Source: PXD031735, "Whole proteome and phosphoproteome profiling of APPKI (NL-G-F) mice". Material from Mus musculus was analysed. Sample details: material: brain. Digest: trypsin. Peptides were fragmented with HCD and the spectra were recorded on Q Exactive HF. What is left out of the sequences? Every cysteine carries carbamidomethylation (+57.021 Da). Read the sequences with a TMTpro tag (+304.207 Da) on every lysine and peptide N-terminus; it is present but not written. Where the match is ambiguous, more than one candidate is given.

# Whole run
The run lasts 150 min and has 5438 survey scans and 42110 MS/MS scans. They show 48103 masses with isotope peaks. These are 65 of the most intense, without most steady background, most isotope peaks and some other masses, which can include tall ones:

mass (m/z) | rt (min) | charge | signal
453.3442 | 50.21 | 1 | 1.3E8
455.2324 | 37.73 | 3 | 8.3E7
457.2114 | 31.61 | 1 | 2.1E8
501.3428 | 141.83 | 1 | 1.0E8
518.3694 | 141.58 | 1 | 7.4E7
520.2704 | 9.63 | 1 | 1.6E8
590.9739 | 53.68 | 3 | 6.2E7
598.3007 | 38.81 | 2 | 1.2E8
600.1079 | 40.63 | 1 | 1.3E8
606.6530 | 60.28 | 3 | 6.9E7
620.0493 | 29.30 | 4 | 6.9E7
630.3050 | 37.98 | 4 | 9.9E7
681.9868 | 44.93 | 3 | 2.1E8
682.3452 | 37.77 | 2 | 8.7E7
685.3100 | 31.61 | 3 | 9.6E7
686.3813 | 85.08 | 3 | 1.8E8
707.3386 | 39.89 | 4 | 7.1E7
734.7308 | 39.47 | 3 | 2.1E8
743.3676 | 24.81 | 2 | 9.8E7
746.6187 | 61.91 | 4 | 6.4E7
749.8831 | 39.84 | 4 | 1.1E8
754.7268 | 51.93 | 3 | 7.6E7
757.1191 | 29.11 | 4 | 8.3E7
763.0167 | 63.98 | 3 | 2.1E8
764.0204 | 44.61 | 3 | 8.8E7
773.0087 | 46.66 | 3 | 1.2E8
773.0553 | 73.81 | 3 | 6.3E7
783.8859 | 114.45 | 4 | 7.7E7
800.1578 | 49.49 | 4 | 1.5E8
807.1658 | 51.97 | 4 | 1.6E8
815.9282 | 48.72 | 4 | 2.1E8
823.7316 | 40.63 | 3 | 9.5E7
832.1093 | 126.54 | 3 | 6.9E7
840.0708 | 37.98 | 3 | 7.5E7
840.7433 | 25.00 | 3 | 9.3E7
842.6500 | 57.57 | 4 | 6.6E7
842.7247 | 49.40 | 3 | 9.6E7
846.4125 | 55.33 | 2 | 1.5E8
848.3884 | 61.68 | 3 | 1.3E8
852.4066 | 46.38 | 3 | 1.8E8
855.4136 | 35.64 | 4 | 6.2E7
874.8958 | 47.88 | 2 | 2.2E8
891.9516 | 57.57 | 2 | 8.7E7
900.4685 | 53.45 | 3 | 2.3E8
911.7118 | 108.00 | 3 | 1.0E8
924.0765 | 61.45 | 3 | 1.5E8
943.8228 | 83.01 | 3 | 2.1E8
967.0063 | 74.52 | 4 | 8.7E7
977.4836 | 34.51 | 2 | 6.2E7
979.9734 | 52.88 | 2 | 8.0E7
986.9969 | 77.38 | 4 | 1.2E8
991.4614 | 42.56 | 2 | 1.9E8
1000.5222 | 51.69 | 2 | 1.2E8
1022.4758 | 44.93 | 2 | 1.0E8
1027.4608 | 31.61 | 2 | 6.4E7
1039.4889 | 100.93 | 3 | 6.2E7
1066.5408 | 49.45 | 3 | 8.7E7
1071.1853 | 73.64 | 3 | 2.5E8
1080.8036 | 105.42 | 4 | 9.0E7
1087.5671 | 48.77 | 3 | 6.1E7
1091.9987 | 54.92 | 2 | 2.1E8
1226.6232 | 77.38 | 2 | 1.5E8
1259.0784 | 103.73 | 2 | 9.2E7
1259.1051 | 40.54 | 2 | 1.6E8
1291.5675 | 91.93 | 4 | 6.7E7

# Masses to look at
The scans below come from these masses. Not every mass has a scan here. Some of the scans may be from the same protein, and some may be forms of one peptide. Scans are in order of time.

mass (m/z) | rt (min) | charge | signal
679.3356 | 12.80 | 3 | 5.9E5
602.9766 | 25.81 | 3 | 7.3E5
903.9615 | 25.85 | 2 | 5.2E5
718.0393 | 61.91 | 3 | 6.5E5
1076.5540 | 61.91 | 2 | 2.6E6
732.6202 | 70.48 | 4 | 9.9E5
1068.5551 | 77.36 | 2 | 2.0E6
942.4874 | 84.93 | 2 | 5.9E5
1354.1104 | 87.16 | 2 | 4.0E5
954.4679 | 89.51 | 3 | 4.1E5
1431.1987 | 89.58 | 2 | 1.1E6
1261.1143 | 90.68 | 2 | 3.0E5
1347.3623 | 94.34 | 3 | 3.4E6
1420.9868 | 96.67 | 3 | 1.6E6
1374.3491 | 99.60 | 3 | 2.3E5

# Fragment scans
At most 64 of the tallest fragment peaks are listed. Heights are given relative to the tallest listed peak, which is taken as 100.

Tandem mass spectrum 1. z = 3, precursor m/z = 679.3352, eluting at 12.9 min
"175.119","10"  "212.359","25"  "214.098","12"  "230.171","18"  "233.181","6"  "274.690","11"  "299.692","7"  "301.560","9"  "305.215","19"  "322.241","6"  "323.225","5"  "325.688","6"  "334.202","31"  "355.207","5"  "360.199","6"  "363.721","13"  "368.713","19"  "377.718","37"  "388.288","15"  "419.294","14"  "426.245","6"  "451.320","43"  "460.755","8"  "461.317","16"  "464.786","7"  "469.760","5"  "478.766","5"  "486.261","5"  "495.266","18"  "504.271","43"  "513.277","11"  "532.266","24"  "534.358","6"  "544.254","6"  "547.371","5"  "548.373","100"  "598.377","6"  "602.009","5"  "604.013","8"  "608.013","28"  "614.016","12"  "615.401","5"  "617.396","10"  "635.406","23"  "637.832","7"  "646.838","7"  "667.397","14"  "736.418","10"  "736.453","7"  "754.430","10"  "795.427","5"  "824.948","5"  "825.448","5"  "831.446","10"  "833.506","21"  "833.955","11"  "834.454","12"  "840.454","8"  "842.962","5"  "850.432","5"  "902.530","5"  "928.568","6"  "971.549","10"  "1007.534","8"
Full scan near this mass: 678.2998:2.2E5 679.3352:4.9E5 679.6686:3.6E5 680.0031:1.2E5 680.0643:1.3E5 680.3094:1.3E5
Assignment: RHS[Phospho]SPSS[Phospho]PTSPK [85%] / RHSS[Phospho]PSS[Phospho]PTSPK [10%]
The peaks do not settle the modification site.
Identified fragments under the best match:
* 274.690 = y2 2+
* 299.692 = b2 2+
* 305.215 = tag ion
* 334.202 = b3-H3PO4 2+
* 377.718 = b4-H3PO4 2+
* 426.245 = b5-H3PO4 2+
* 451.320 = y1
* 461.317 = b1
* 469.760 = b6-H3PO4 2+
* 548.373 = y2
* 598.377 = b2
* 617.396 = y3-H2O
* 635.406 = y3
* 667.397 = b3-H3PO4
* 736.453 = y4
* 754.430 = b4-H3PO4
* 833.506 = y5
* 902.530 = y6-H3PO4

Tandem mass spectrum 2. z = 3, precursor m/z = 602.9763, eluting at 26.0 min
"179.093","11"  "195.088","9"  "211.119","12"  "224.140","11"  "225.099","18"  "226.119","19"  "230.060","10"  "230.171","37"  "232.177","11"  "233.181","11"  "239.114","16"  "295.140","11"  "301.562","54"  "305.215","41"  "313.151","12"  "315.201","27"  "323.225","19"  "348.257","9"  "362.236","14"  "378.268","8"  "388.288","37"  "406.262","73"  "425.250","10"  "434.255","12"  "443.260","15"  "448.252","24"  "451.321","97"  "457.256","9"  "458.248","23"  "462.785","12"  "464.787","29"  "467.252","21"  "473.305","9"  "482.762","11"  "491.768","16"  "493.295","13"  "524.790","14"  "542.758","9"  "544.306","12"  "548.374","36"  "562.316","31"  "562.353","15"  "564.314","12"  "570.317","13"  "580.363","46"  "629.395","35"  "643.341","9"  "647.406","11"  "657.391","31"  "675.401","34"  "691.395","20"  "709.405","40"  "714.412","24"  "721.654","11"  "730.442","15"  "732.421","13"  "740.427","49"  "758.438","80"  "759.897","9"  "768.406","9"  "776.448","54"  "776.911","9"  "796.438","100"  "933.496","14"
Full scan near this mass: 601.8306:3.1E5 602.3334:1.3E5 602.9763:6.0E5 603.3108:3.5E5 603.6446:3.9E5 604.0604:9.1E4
Assignment: TSS[Phospho]LTHSEEK [90%] / TSSLT[Phospho]HSEEK [5%]
The peaks do not settle the modification site.
Identified fragments under the best match:
* 211.119 = int. TH-CO
* 225.099 = int. HS
* 239.114 = int. TH
* 305.215 = tag ion
* 378.268 = a1
* 406.262 = b1
* 451.321 = y1
* 457.256 = b6-H3PO4 2+
* 458.248 = y5-H2O 2+
* 467.252 = y5 2+
* 493.295 = b2
* 562.316 = b3-H3PO4
* 562.353 = y2-H2O
* 570.317 = prec-H3PO4 3+
* 580.363 = y2
* 675.401 = b4-H3PO4
* 691.395 = y3-H2O
* 709.405 = y3
* 776.448 = b5-H3PO4
* 796.438 = y4
* 933.496 = y5

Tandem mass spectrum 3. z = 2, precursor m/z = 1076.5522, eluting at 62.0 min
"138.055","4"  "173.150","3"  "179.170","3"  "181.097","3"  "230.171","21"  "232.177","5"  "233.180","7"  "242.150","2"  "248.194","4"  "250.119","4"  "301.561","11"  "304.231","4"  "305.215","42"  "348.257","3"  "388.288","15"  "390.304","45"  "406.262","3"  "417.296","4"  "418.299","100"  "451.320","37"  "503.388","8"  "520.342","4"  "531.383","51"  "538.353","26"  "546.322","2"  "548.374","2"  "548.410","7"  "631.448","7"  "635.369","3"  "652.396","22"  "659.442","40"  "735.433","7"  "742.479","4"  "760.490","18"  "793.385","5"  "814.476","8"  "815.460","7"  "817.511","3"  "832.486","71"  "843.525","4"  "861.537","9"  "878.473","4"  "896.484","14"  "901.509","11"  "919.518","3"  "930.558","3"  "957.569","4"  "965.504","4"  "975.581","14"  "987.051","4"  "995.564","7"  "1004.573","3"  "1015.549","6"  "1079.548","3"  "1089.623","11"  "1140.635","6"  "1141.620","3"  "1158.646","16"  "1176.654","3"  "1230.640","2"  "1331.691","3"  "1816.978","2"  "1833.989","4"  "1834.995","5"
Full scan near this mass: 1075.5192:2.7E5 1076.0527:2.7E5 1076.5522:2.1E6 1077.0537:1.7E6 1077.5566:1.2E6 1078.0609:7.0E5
Assignment: LLQTTNNS[Phospho]PM[Oxidation]NSK [99%]
Identified fragments:
* 242.150 = int. LQ
* 305.215 = tag ion
* 390.304 = a1
* 418.299 = b1
* 451.320 = y1
* 503.388 = a2
* 520.342 = y2-H2O
* 531.383 = b2
* 538.353 = y2
* 631.448 = a3
* 635.369 = y3-NH3
* 652.396 = y3
* 659.442 = b3
* 735.433 = y4-CH4SO
* 742.479 = b4-H2O
* 760.490 = b4
* 832.486 = y5-CH4SO
* 843.525 = b5-H2O
* 861.537 = b5
* 878.473 = y5-H2O
* 896.484 = y5
* 957.569 = b6-H2O
* 965.504 = y6-H3PO4
* 975.581 = b6
* 1079.548 = y7-H3PO4
* 1089.623 = b7
* 1158.646 = b8-H3PO4

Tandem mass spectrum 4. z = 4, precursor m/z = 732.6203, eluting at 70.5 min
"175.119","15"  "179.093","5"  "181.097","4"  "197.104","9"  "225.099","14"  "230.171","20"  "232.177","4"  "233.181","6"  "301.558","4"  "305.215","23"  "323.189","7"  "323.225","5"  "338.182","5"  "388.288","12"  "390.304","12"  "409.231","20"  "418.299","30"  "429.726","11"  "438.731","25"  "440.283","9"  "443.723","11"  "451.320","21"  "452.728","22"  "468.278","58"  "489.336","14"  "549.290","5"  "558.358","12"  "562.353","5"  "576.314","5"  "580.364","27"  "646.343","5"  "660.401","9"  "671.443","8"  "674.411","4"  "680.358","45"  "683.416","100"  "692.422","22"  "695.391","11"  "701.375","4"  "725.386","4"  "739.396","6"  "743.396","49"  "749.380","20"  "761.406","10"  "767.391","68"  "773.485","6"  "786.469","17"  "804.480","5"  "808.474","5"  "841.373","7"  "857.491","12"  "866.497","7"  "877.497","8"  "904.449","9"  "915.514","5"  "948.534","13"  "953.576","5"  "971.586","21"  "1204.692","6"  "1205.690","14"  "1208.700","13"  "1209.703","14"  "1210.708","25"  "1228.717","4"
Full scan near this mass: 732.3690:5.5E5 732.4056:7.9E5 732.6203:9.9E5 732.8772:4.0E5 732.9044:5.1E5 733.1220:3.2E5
Assignment: YPDSHLPTLGSKT[Phospho]PPAS[Phospho]PHR as its M+1 isotope [60%] / YPDSHLPTLGS[Phospho]KTPPAS[Phospho]PHR as its M+1 isotope [15%] / YPDSHLPT[Phospho]LGSKTPPAS[Phospho]PHR as its M+1 isotope [15%]
The peaks do not settle the modification site.
Identified fragments under the best match:
* 175.119 = y1
* 305.215 = tag ion
* 338.182 = int. SHL
* 409.231 = y3
* 440.283 = a1
* 443.723 = b5-H2O 2+
* 452.728 = b5 2+
* 468.278 = b1
* 549.290 = y5-H3PO4
* 646.343 = y6-H3PO4
* 680.358 = b3
* 739.396 = a4
* 743.396 = y7-H3PO4
* 749.380 = b4-H2O
* 767.391 = b4
* 841.373 = y7
* 904.449 = b5

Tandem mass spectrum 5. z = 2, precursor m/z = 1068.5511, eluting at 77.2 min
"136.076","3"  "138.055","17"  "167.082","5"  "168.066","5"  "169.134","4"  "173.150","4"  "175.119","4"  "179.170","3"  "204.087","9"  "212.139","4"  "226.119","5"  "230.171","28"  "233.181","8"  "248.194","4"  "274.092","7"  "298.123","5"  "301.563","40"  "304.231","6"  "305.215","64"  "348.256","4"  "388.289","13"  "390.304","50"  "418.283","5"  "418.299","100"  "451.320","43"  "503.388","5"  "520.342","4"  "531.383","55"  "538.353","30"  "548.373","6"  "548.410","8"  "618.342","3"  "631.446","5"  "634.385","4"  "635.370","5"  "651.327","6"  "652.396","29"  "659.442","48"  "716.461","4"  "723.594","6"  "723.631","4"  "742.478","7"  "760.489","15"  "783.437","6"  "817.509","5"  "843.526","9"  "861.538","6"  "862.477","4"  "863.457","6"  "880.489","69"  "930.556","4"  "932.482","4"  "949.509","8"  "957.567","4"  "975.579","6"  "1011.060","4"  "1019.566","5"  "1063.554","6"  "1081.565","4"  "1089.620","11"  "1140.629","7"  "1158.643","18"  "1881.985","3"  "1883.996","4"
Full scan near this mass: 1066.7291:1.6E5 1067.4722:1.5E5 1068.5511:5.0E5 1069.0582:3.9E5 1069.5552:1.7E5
Against scan 3, the neutral mass is about 16.00 Da lighter. Recurring here: that scan's b3, b4, b5, b6, b7, y1, y2 and y3. Moved by the same mass: scan 3's y5 to 880.489.
Assignment: LLQTTNNS[Phospho]PMNSK [99%]
Identified fragments:
* 305.215 = tag ion
* 390.304 = a1
* 418.299 = b1
* 451.320 = y1
* 503.388 = a2
* 520.342 = y2-H2O
* 531.383 = b2
* 538.353 = y2
* 631.446 = a3
* 634.385 = y3-H2O
* 635.370 = y3-NH3
* 652.396 = y3
* 659.442 = b3
* 742.478 = b4-H2O
* 760.489 = b4
* 783.437 = y4
* 843.526 = b5-H2O
* 861.538 = b5
* 862.477 = y5-H2O
* 863.457 = y5-NH3
* 880.489 = y5
* 949.509 = y6-H3PO4
* 957.567 = b6-H2O
* 975.579 = b6
* 1019.566 = prec-H3PO4 2+
* 1063.554 = y7-H3PO4
* 1089.620 = b7
* 1158.643 = b8-H3PO4

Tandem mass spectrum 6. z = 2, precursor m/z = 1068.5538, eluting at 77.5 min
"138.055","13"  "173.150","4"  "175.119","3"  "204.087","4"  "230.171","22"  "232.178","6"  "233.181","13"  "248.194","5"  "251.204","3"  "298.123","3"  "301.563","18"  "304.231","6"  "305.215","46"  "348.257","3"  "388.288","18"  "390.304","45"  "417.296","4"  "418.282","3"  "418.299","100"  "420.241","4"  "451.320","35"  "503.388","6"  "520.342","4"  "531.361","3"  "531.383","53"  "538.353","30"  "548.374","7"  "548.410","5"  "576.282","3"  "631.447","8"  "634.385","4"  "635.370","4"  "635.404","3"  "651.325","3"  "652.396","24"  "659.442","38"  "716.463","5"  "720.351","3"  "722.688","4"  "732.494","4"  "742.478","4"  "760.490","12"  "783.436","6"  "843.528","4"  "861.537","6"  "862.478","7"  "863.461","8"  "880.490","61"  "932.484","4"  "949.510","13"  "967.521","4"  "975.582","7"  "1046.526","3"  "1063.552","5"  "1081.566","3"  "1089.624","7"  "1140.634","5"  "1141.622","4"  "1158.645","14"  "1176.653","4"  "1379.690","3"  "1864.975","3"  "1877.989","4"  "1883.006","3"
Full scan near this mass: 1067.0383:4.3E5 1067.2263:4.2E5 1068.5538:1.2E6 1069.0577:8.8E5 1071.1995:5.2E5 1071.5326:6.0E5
Same precursor as scan 5 and at about the same time. Recurring here: scan 5's b5, b6, b7, y1, y2, y3, y4 and y5.
Assignment: LLQTTNNS[Phospho]PMNSK [99%]
Identified fragments:
* 305.215 = tag ion
* 390.304 = a1
* 418.299 = b1
* 451.320 = y1
* 503.388 = a2
* 520.342 = y2-H2O
* 531.383 = b2
* 538.353 = y2
* 631.447 = a3
* 634.385 = y3-H2O
* 635.370 = y3-NH3
* 652.396 = y3
* 659.442 = b3
* 732.494 = a4
* 742.478 = b4-H2O
* 760.490 = b4
* 783.436 = y4
* 843.528 = b5-H2O
* 861.537 = b5
* 862.478 = y5-H2O
* 863.461 = y5-NH3
* 880.490 = y5
* 949.510 = y6-H3PO4
* 975.582 = b6
* 1063.552 = y7-H3PO4
* 1089.624 = b7
* 1158.645 = b8-H3PO4
* 1379.690 = y10-H3PO4

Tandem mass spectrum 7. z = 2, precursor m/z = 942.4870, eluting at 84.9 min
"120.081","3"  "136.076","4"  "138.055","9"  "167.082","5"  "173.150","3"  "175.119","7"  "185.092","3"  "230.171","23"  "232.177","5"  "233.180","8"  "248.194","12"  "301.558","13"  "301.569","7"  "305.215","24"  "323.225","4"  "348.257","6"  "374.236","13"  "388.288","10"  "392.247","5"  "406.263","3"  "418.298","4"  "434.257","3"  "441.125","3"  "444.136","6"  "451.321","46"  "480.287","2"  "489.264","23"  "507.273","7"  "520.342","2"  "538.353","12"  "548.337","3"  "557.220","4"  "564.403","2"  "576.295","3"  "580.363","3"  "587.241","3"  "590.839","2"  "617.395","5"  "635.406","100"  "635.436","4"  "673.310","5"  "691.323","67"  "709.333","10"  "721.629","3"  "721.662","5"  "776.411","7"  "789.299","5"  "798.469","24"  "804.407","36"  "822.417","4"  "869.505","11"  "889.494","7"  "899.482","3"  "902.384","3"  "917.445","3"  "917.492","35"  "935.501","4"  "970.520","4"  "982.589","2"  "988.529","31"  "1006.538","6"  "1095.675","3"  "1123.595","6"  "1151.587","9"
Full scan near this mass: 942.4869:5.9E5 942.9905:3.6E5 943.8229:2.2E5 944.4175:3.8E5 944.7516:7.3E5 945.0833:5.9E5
Assignment: SDS[Phospho]DLIAYPSK [90%] / S[Phospho]DSDLIAYPSK [10%]
The peaks do not settle the modification site.
Identified fragments under the best match:
* 136.076 = immonium Y
* 167.082 = int. PS-H2O
* 185.092 = int. PS
* 305.215 = tag ion
* 392.247 = b1
* 451.321 = y1
* 489.264 = b2-H2O
* 507.273 = b2
* 520.342 = y2-H2O
* 538.353 = y2
* 548.337 = y7 2+
* 576.295 = b3-H3PO4
* 617.395 = y3-H2O
* 635.406 = y3
* 691.323 = b4-H3PO4
* 789.299 = b4
* 798.469 = y4
* 804.407 = b5-H3PO4
* 869.505 = y5
* 902.384 = b5
* 917.492 = b6-H3PO4
* 982.589 = y6
* 988.529 = b7-H3PO4
* 1095.675 = y7
* 1151.587 = b8-H3PO4

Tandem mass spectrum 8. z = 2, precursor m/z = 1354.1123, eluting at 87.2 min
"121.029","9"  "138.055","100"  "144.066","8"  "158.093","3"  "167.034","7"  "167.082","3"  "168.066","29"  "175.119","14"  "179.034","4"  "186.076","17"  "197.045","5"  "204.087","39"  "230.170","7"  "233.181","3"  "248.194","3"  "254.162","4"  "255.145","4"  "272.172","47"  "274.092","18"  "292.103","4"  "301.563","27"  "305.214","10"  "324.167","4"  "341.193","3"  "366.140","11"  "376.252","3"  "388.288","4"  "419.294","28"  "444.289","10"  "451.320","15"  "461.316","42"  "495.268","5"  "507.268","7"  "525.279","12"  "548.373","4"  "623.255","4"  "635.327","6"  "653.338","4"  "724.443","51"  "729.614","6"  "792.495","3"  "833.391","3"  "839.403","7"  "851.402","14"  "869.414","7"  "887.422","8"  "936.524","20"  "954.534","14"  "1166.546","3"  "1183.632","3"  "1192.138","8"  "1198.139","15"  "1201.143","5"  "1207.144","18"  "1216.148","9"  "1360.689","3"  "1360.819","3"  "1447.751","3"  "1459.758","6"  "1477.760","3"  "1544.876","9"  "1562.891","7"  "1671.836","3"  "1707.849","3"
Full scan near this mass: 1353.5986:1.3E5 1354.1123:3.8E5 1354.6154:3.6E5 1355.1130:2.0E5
Assignment: RPPS[Phospho]PDVIVLS[Phospho]DSEQPSS[Phospho]PR [65%] / RPPS[Phospho]PDVIVLSDS[Phospho]EQPSS[Phospho]PR [30%]
The peaks do not settle the modification site.
Identified fragments under the best match:
* 158.093 = y1-NH3
* 175.119 = y1
* 254.162 = y2-H2O
* 255.145 = y2-NH3
* 272.172 = y2
* 305.214 = tag ion
* 341.193 = y3-H3PO4
* 461.316 = b1
* 525.279 = y5-H3PO4
* 623.255 = y5
* 653.338 = y6-H3PO4
* 724.443 = b4-H3PO4
* 869.414 = y8-H3PO4
* 936.524 = b6-H3PO4
* 1360.819 = b10-H3PO4

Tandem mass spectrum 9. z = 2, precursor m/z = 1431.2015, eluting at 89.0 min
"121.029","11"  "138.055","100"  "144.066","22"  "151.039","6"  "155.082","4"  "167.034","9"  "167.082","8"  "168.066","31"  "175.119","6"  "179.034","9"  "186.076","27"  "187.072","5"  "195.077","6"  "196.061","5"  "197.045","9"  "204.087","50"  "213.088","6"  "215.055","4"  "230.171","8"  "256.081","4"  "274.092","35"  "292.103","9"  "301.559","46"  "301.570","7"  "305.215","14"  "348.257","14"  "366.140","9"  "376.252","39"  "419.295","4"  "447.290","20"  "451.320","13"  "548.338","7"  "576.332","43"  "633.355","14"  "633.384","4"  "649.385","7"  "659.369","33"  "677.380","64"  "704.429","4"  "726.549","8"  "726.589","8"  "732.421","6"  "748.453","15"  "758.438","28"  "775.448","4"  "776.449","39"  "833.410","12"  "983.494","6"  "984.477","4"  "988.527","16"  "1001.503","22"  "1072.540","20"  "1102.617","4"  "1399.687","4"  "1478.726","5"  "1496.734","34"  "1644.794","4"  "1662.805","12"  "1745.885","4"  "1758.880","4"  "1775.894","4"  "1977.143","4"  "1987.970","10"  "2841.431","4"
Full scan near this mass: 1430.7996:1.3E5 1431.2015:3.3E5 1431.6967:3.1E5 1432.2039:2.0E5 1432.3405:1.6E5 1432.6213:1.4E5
Assignment: AAETVPDLPS[Phospho]PPTEAPAPASNTSTR [99%]
Identified fragments:
* 175.119 = y1
* 213.088 = int. PD
* 305.215 = tag ion
* 348.257 = a1
* 376.252 = b1
* 419.295 = a2
* 447.290 = b2
* 548.338 = a3
* 576.332 = b3
* 649.385 = a4
* 659.369 = b4-H2O
* 677.380 = b4
* 748.453 = a5
* 758.438 = b5-H2O
* 776.449 = b5
* 833.410 = y8
* 983.494 = y10-H2O
* 984.477 = y10-NH3
* 988.527 = b7
* 1001.503 = y10
* 1072.540 = y11
* 1399.687 = y14
* 1478.726 = y15-H2O
* 1496.734 = y15
* 1662.805 = y17-H3PO4
* 1775.894 = y18-H3PO4
* 1987.970 = y20-H3PO4

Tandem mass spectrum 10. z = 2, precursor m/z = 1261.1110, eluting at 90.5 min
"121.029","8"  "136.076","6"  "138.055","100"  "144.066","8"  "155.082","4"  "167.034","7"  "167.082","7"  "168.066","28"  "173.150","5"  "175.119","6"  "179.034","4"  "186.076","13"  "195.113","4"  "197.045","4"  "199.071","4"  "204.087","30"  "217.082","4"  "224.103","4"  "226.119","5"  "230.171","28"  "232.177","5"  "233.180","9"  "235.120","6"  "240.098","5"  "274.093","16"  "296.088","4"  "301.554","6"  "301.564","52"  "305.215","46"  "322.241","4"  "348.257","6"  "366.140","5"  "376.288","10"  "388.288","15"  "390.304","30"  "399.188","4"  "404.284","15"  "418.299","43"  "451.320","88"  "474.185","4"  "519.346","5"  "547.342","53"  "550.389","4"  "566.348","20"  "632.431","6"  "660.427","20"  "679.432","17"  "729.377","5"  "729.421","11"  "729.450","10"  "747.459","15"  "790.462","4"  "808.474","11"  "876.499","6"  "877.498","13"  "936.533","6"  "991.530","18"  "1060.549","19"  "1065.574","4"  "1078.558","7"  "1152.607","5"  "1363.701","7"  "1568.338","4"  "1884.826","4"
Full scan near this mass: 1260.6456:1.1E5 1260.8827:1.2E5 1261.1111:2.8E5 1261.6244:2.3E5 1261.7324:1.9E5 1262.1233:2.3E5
Assignment: LELSEDS[Phospho]PNSEQELDK [99%]
Identified fragments:
* 199.071 = int. SE-H2O
* 217.082 = int. SE
* 305.215 = tag ion
* 390.304 = a1
* 418.299 = b1
* 451.320 = y1
* 474.185 = int. SEQE
* 519.346 = a2
* 547.342 = b2
* 566.348 = y2
* 632.431 = a3
* 660.427 = b3
* 679.432 = y3
* 729.450 = b4-H2O
* 747.459 = b4
* 790.462 = y4-H2O
* 808.474 = y4
* 876.499 = b5
* 936.533 = y5
* 991.530 = b6
* 1060.549 = b7-H3PO4
* 1065.574 = y6
* 1152.607 = y7
* 1363.701 = y9

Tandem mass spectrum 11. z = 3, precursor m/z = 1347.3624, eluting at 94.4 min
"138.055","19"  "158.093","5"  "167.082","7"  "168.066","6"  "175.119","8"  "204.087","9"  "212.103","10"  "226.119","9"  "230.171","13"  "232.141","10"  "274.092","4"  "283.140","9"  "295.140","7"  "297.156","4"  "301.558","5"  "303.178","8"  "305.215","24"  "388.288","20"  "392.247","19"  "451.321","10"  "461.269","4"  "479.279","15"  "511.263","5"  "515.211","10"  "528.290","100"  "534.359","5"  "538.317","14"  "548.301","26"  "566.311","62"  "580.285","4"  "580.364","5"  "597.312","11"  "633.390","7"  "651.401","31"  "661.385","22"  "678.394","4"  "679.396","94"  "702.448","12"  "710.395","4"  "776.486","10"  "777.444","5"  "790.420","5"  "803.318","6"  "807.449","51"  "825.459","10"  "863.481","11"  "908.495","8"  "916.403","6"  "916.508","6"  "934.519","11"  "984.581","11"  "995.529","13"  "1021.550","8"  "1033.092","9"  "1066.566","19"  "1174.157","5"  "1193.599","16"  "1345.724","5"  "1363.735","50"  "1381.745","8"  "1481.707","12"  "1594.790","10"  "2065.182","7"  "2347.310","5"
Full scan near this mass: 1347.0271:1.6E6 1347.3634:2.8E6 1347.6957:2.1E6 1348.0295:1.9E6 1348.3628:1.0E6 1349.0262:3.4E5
Assignment: SSSLPSASGDSSNLPNAPATKPSIASTPLS[Phospho]PQAGR as its M+1 isotope [95%]
Identified fragments:
* 158.093 = y1-NH3
* 175.119 = y1
* 212.103 = int. PN
* 226.119 = int. PQ
* 232.141 = y2
* 283.140 = int. PNA
* 297.156 = int. PQA
* 303.178 = y3
* 305.215 = tag ion
* 392.247 = b1
* 461.269 = b2-H2O
* 479.279 = b2
* 511.263 = y5-NH3
* 515.211 = int. PSASGD
* 528.290 = y5
* 534.359 = int. TK
* 538.317 = a3
* 548.301 = b3-H2O
* 566.311 = b3
* 597.312 = y6-H3PO4
* 651.401 = a4
* 661.385 = b4-H2O
* 679.396 = b4
* 702.448 = int. PATK
* 710.395 = y7-H3PO4
* 807.449 = y8-H3PO4
* 863.481 = b6
* 908.495 = y9-H3PO4
* 916.508 = b7-H2O
* 934.519 = b7
* 995.529 = y10-H3PO4
* 1021.550 = b8
* 1033.092 = y18-H3PO4 2+
* 1066.566 = y11-H3PO4
* 1174.157 = y21-H3PO4 2+
* 1193.599 = b10
* 1363.735 = y14-H3PO4
* 1481.707 = b13
* 1594.790 = b14
* 2065.182 = y18-H3PO4
* 2347.310 = y21-H3PO4

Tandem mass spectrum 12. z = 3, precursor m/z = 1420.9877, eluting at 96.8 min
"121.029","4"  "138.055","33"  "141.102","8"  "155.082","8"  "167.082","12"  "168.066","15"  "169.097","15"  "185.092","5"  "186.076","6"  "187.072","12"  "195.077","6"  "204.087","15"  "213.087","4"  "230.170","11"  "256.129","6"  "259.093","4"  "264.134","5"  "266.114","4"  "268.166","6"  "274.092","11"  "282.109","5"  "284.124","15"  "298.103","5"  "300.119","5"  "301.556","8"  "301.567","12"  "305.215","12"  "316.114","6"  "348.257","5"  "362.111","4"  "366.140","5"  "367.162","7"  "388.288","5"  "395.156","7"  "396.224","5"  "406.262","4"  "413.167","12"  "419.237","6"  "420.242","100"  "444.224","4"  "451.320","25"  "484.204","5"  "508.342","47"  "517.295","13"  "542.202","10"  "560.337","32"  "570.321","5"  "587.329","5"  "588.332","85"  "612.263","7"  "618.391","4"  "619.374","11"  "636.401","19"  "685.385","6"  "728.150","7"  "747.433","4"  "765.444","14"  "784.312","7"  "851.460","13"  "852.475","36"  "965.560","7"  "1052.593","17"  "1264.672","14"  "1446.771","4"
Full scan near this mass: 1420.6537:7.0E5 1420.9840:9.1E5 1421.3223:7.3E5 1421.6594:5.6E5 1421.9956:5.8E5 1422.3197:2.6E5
Assignment: DPAPPS[Phospho]PTSTSPAVQPGEEAQGDDLS[Phospho]PDSLSEQGK as its M+1 isotope [30%] / DPAPPS[Phospho]PTSTS[Phospho]PAVQPGEEAQGDDLSPDSLSEQGK as its M+1 isotope [25%] / DPAPPS[Phospho]PTS[Phospho]TSPAVQPGEEAQGDDLSPDSLSEQGK as its M+1 isotope [5%] / DPAPPSPTSTS[Phospho]PAVQPGEEAQGDDLS[Phospho]PDSLSEQGK as its M+1 isotope [5%]
The peaks do not settle the modification site.
Identified fragments under the best match:
* 141.102 = int. PA-CO
* 155.082 = int. PG
* 167.082 = int. SP-H2O
* 169.097 = int. PA
* 185.092 = int. SP
* 187.072 = int. GE
* 213.087 = int. PD
* 256.129 = int. SPA
* 259.093 = int. EE
* 266.114 = int. PGE-H2O
* 268.166 = int. PAV
* 282.109 = int. PDS-H2O
* 284.124 = int. PGE
* 298.103 = int. GEE-H2O
* 300.119 = int. PDS
* 305.215 = tag ion
* 316.114 = int. GEE
* 362.111 = int. PPS[Phospho]
* 396.224 = int. PAVQ
* 413.167 = int. PGEE
* 420.242 = b1
* 451.320 = y1
* 484.204 = int. PGEEA
* 508.342 = y2
* 517.295 = b2
* 560.337 = a3
* 570.321 = b3-H2O
* 588.332 = b3
* 612.263 = int. PGEEAQ
* 618.391 = y3-H2O
* 619.374 = y3-NH3
* 636.401 = y3
* 685.385 = b4
* 747.433 = y4-H2O
* 765.444 = y4
* 851.460 = b6-H3PO4
* 852.475 = y5
* 965.560 = y6
* 1052.593 = y7
* 1264.672 = y9
* 1446.771 = y11-H3PO4

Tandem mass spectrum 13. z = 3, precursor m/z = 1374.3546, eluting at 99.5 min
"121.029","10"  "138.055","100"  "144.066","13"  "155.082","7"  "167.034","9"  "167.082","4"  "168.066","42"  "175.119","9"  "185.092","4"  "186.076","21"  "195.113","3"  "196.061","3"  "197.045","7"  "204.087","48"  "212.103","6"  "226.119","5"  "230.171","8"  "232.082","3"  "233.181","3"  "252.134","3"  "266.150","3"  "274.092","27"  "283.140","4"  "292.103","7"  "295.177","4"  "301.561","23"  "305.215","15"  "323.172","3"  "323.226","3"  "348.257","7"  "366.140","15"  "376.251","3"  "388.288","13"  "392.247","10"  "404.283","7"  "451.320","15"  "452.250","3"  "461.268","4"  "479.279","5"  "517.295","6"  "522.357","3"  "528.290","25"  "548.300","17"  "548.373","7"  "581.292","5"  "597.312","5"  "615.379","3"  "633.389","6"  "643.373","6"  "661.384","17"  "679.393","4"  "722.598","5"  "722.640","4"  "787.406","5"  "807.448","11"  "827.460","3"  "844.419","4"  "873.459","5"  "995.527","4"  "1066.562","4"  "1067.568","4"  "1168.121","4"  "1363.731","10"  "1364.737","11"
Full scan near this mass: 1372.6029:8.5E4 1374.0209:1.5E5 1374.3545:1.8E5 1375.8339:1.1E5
Assignment: SSSLPS[Phospho]ASGDSSNLPNAPATKPSIASTPLS[Phospho]PQAGR as its M+2 isotope [55%] / SSSLPSAS[Phospho]GDSSNLPNAPATKPSIASTPLS[Phospho]PQAGR as its M+2 isotope [20%] / SSS[Phospho]LPSASGDSSNLPNAPATKPSIASTPLS[Phospho]PQAGR as its M+2 isotope [10%]
The peaks do not settle the modification site.
Identified fragments under the best match:
* 175.119 = y1
* 305.215 = tag ion
* 392.247 = b1
* 461.268 = b2-H2O
* 479.279 = b2
* 528.290 = y5
* 548.300 = b3-H2O
* 597.312 = y6-H3PO4
* 661.384 = b4-H2O
* 679.393 = b4
* 807.448 = y8-H3PO4
* 995.527 = y10-H3PO4
* 1066.562 = y11-H3PO4
* 1067.568 = y11-H3PO4 iso1
* 1363.731 = y14-H3PO4
* 1364.737 = y14-H3PO4 iso1

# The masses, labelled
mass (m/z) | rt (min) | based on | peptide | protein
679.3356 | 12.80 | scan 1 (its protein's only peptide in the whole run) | RHS[Phospho]SPSS[Phospho]PTSPK (site uncertain) | Cdk14 (rests on one peptide)
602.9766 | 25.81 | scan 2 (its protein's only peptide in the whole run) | TSS[Phospho]LTHSEEK (site uncertain) | Ranbp3 (rests on one peptide)
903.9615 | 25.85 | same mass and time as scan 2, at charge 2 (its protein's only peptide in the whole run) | TSS[Phospho]LTHSEEK (site uncertain) | Ranbp3 (rests on one peptide)
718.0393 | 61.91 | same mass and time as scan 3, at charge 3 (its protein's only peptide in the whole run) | LLQTTNNS[Phospho]PM[Oxidation]NSK | Gtpbp1 (rests on one peptide)
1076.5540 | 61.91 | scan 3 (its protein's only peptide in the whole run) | LLQTTNNS[Phospho]PM[Oxidation]NSK | Gtpbp1 (rests on one peptide)
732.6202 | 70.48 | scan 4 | YPDSHLPTLGSKT[Phospho]PPAS[Phospho]PHR as its M+1 isotope (site uncertain) | Skt
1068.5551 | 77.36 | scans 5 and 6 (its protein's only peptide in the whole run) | LLQTTNNS[Phospho]PMNSK | Gtpbp1 (rests on one peptide)
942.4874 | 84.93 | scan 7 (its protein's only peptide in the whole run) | SDS[Phospho]DLIAYPSK (site uncertain) | Anks1b (rests on one peptide)
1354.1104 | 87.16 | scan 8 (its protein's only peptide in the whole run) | RPPS[Phospho]PDVIVLS[Phospho]DSEQPSS[Phospho]PR (site uncertain) | Gatad2a (rests on one peptide)
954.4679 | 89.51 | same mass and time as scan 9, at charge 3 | AAETVPDLPS[Phospho]PPTEAPAPASNTSTR | Tom1l2
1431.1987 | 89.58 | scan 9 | AAETVPDLPS[Phospho]PPTEAPAPASNTSTR | Tom1l2
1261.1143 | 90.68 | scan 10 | LELSEDS[Phospho]PNSEQELDK | Skt
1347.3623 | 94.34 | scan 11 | SSSLPSASGDSSNLPNAPATKPSIASTPLS[Phospho]PQAGR as its M+1 isotope | Skt
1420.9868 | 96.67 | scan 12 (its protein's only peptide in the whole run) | DPAPPS[Phospho]PTSTSPAVQPGEEAQGDDLS[Phospho]PDSLSEQGK as its M+1 isotope (only a guess) | Micall1, if the peptide is right (rests on one peptide)
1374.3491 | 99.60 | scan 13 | SSSLPS[Phospho]ASGDSSNLPNAPATKPSIASTPLS[Phospho]PQAGR as its M+2 isotope (site uncertain) | Skt

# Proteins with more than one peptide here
- Scans 4, 10, 11 and 13: 3 peptides of Sickle tail protein (Skt, A2AQ25). These scans cover residues 458-477, 1029-1044 and 1814-1848 of its 1946 residues.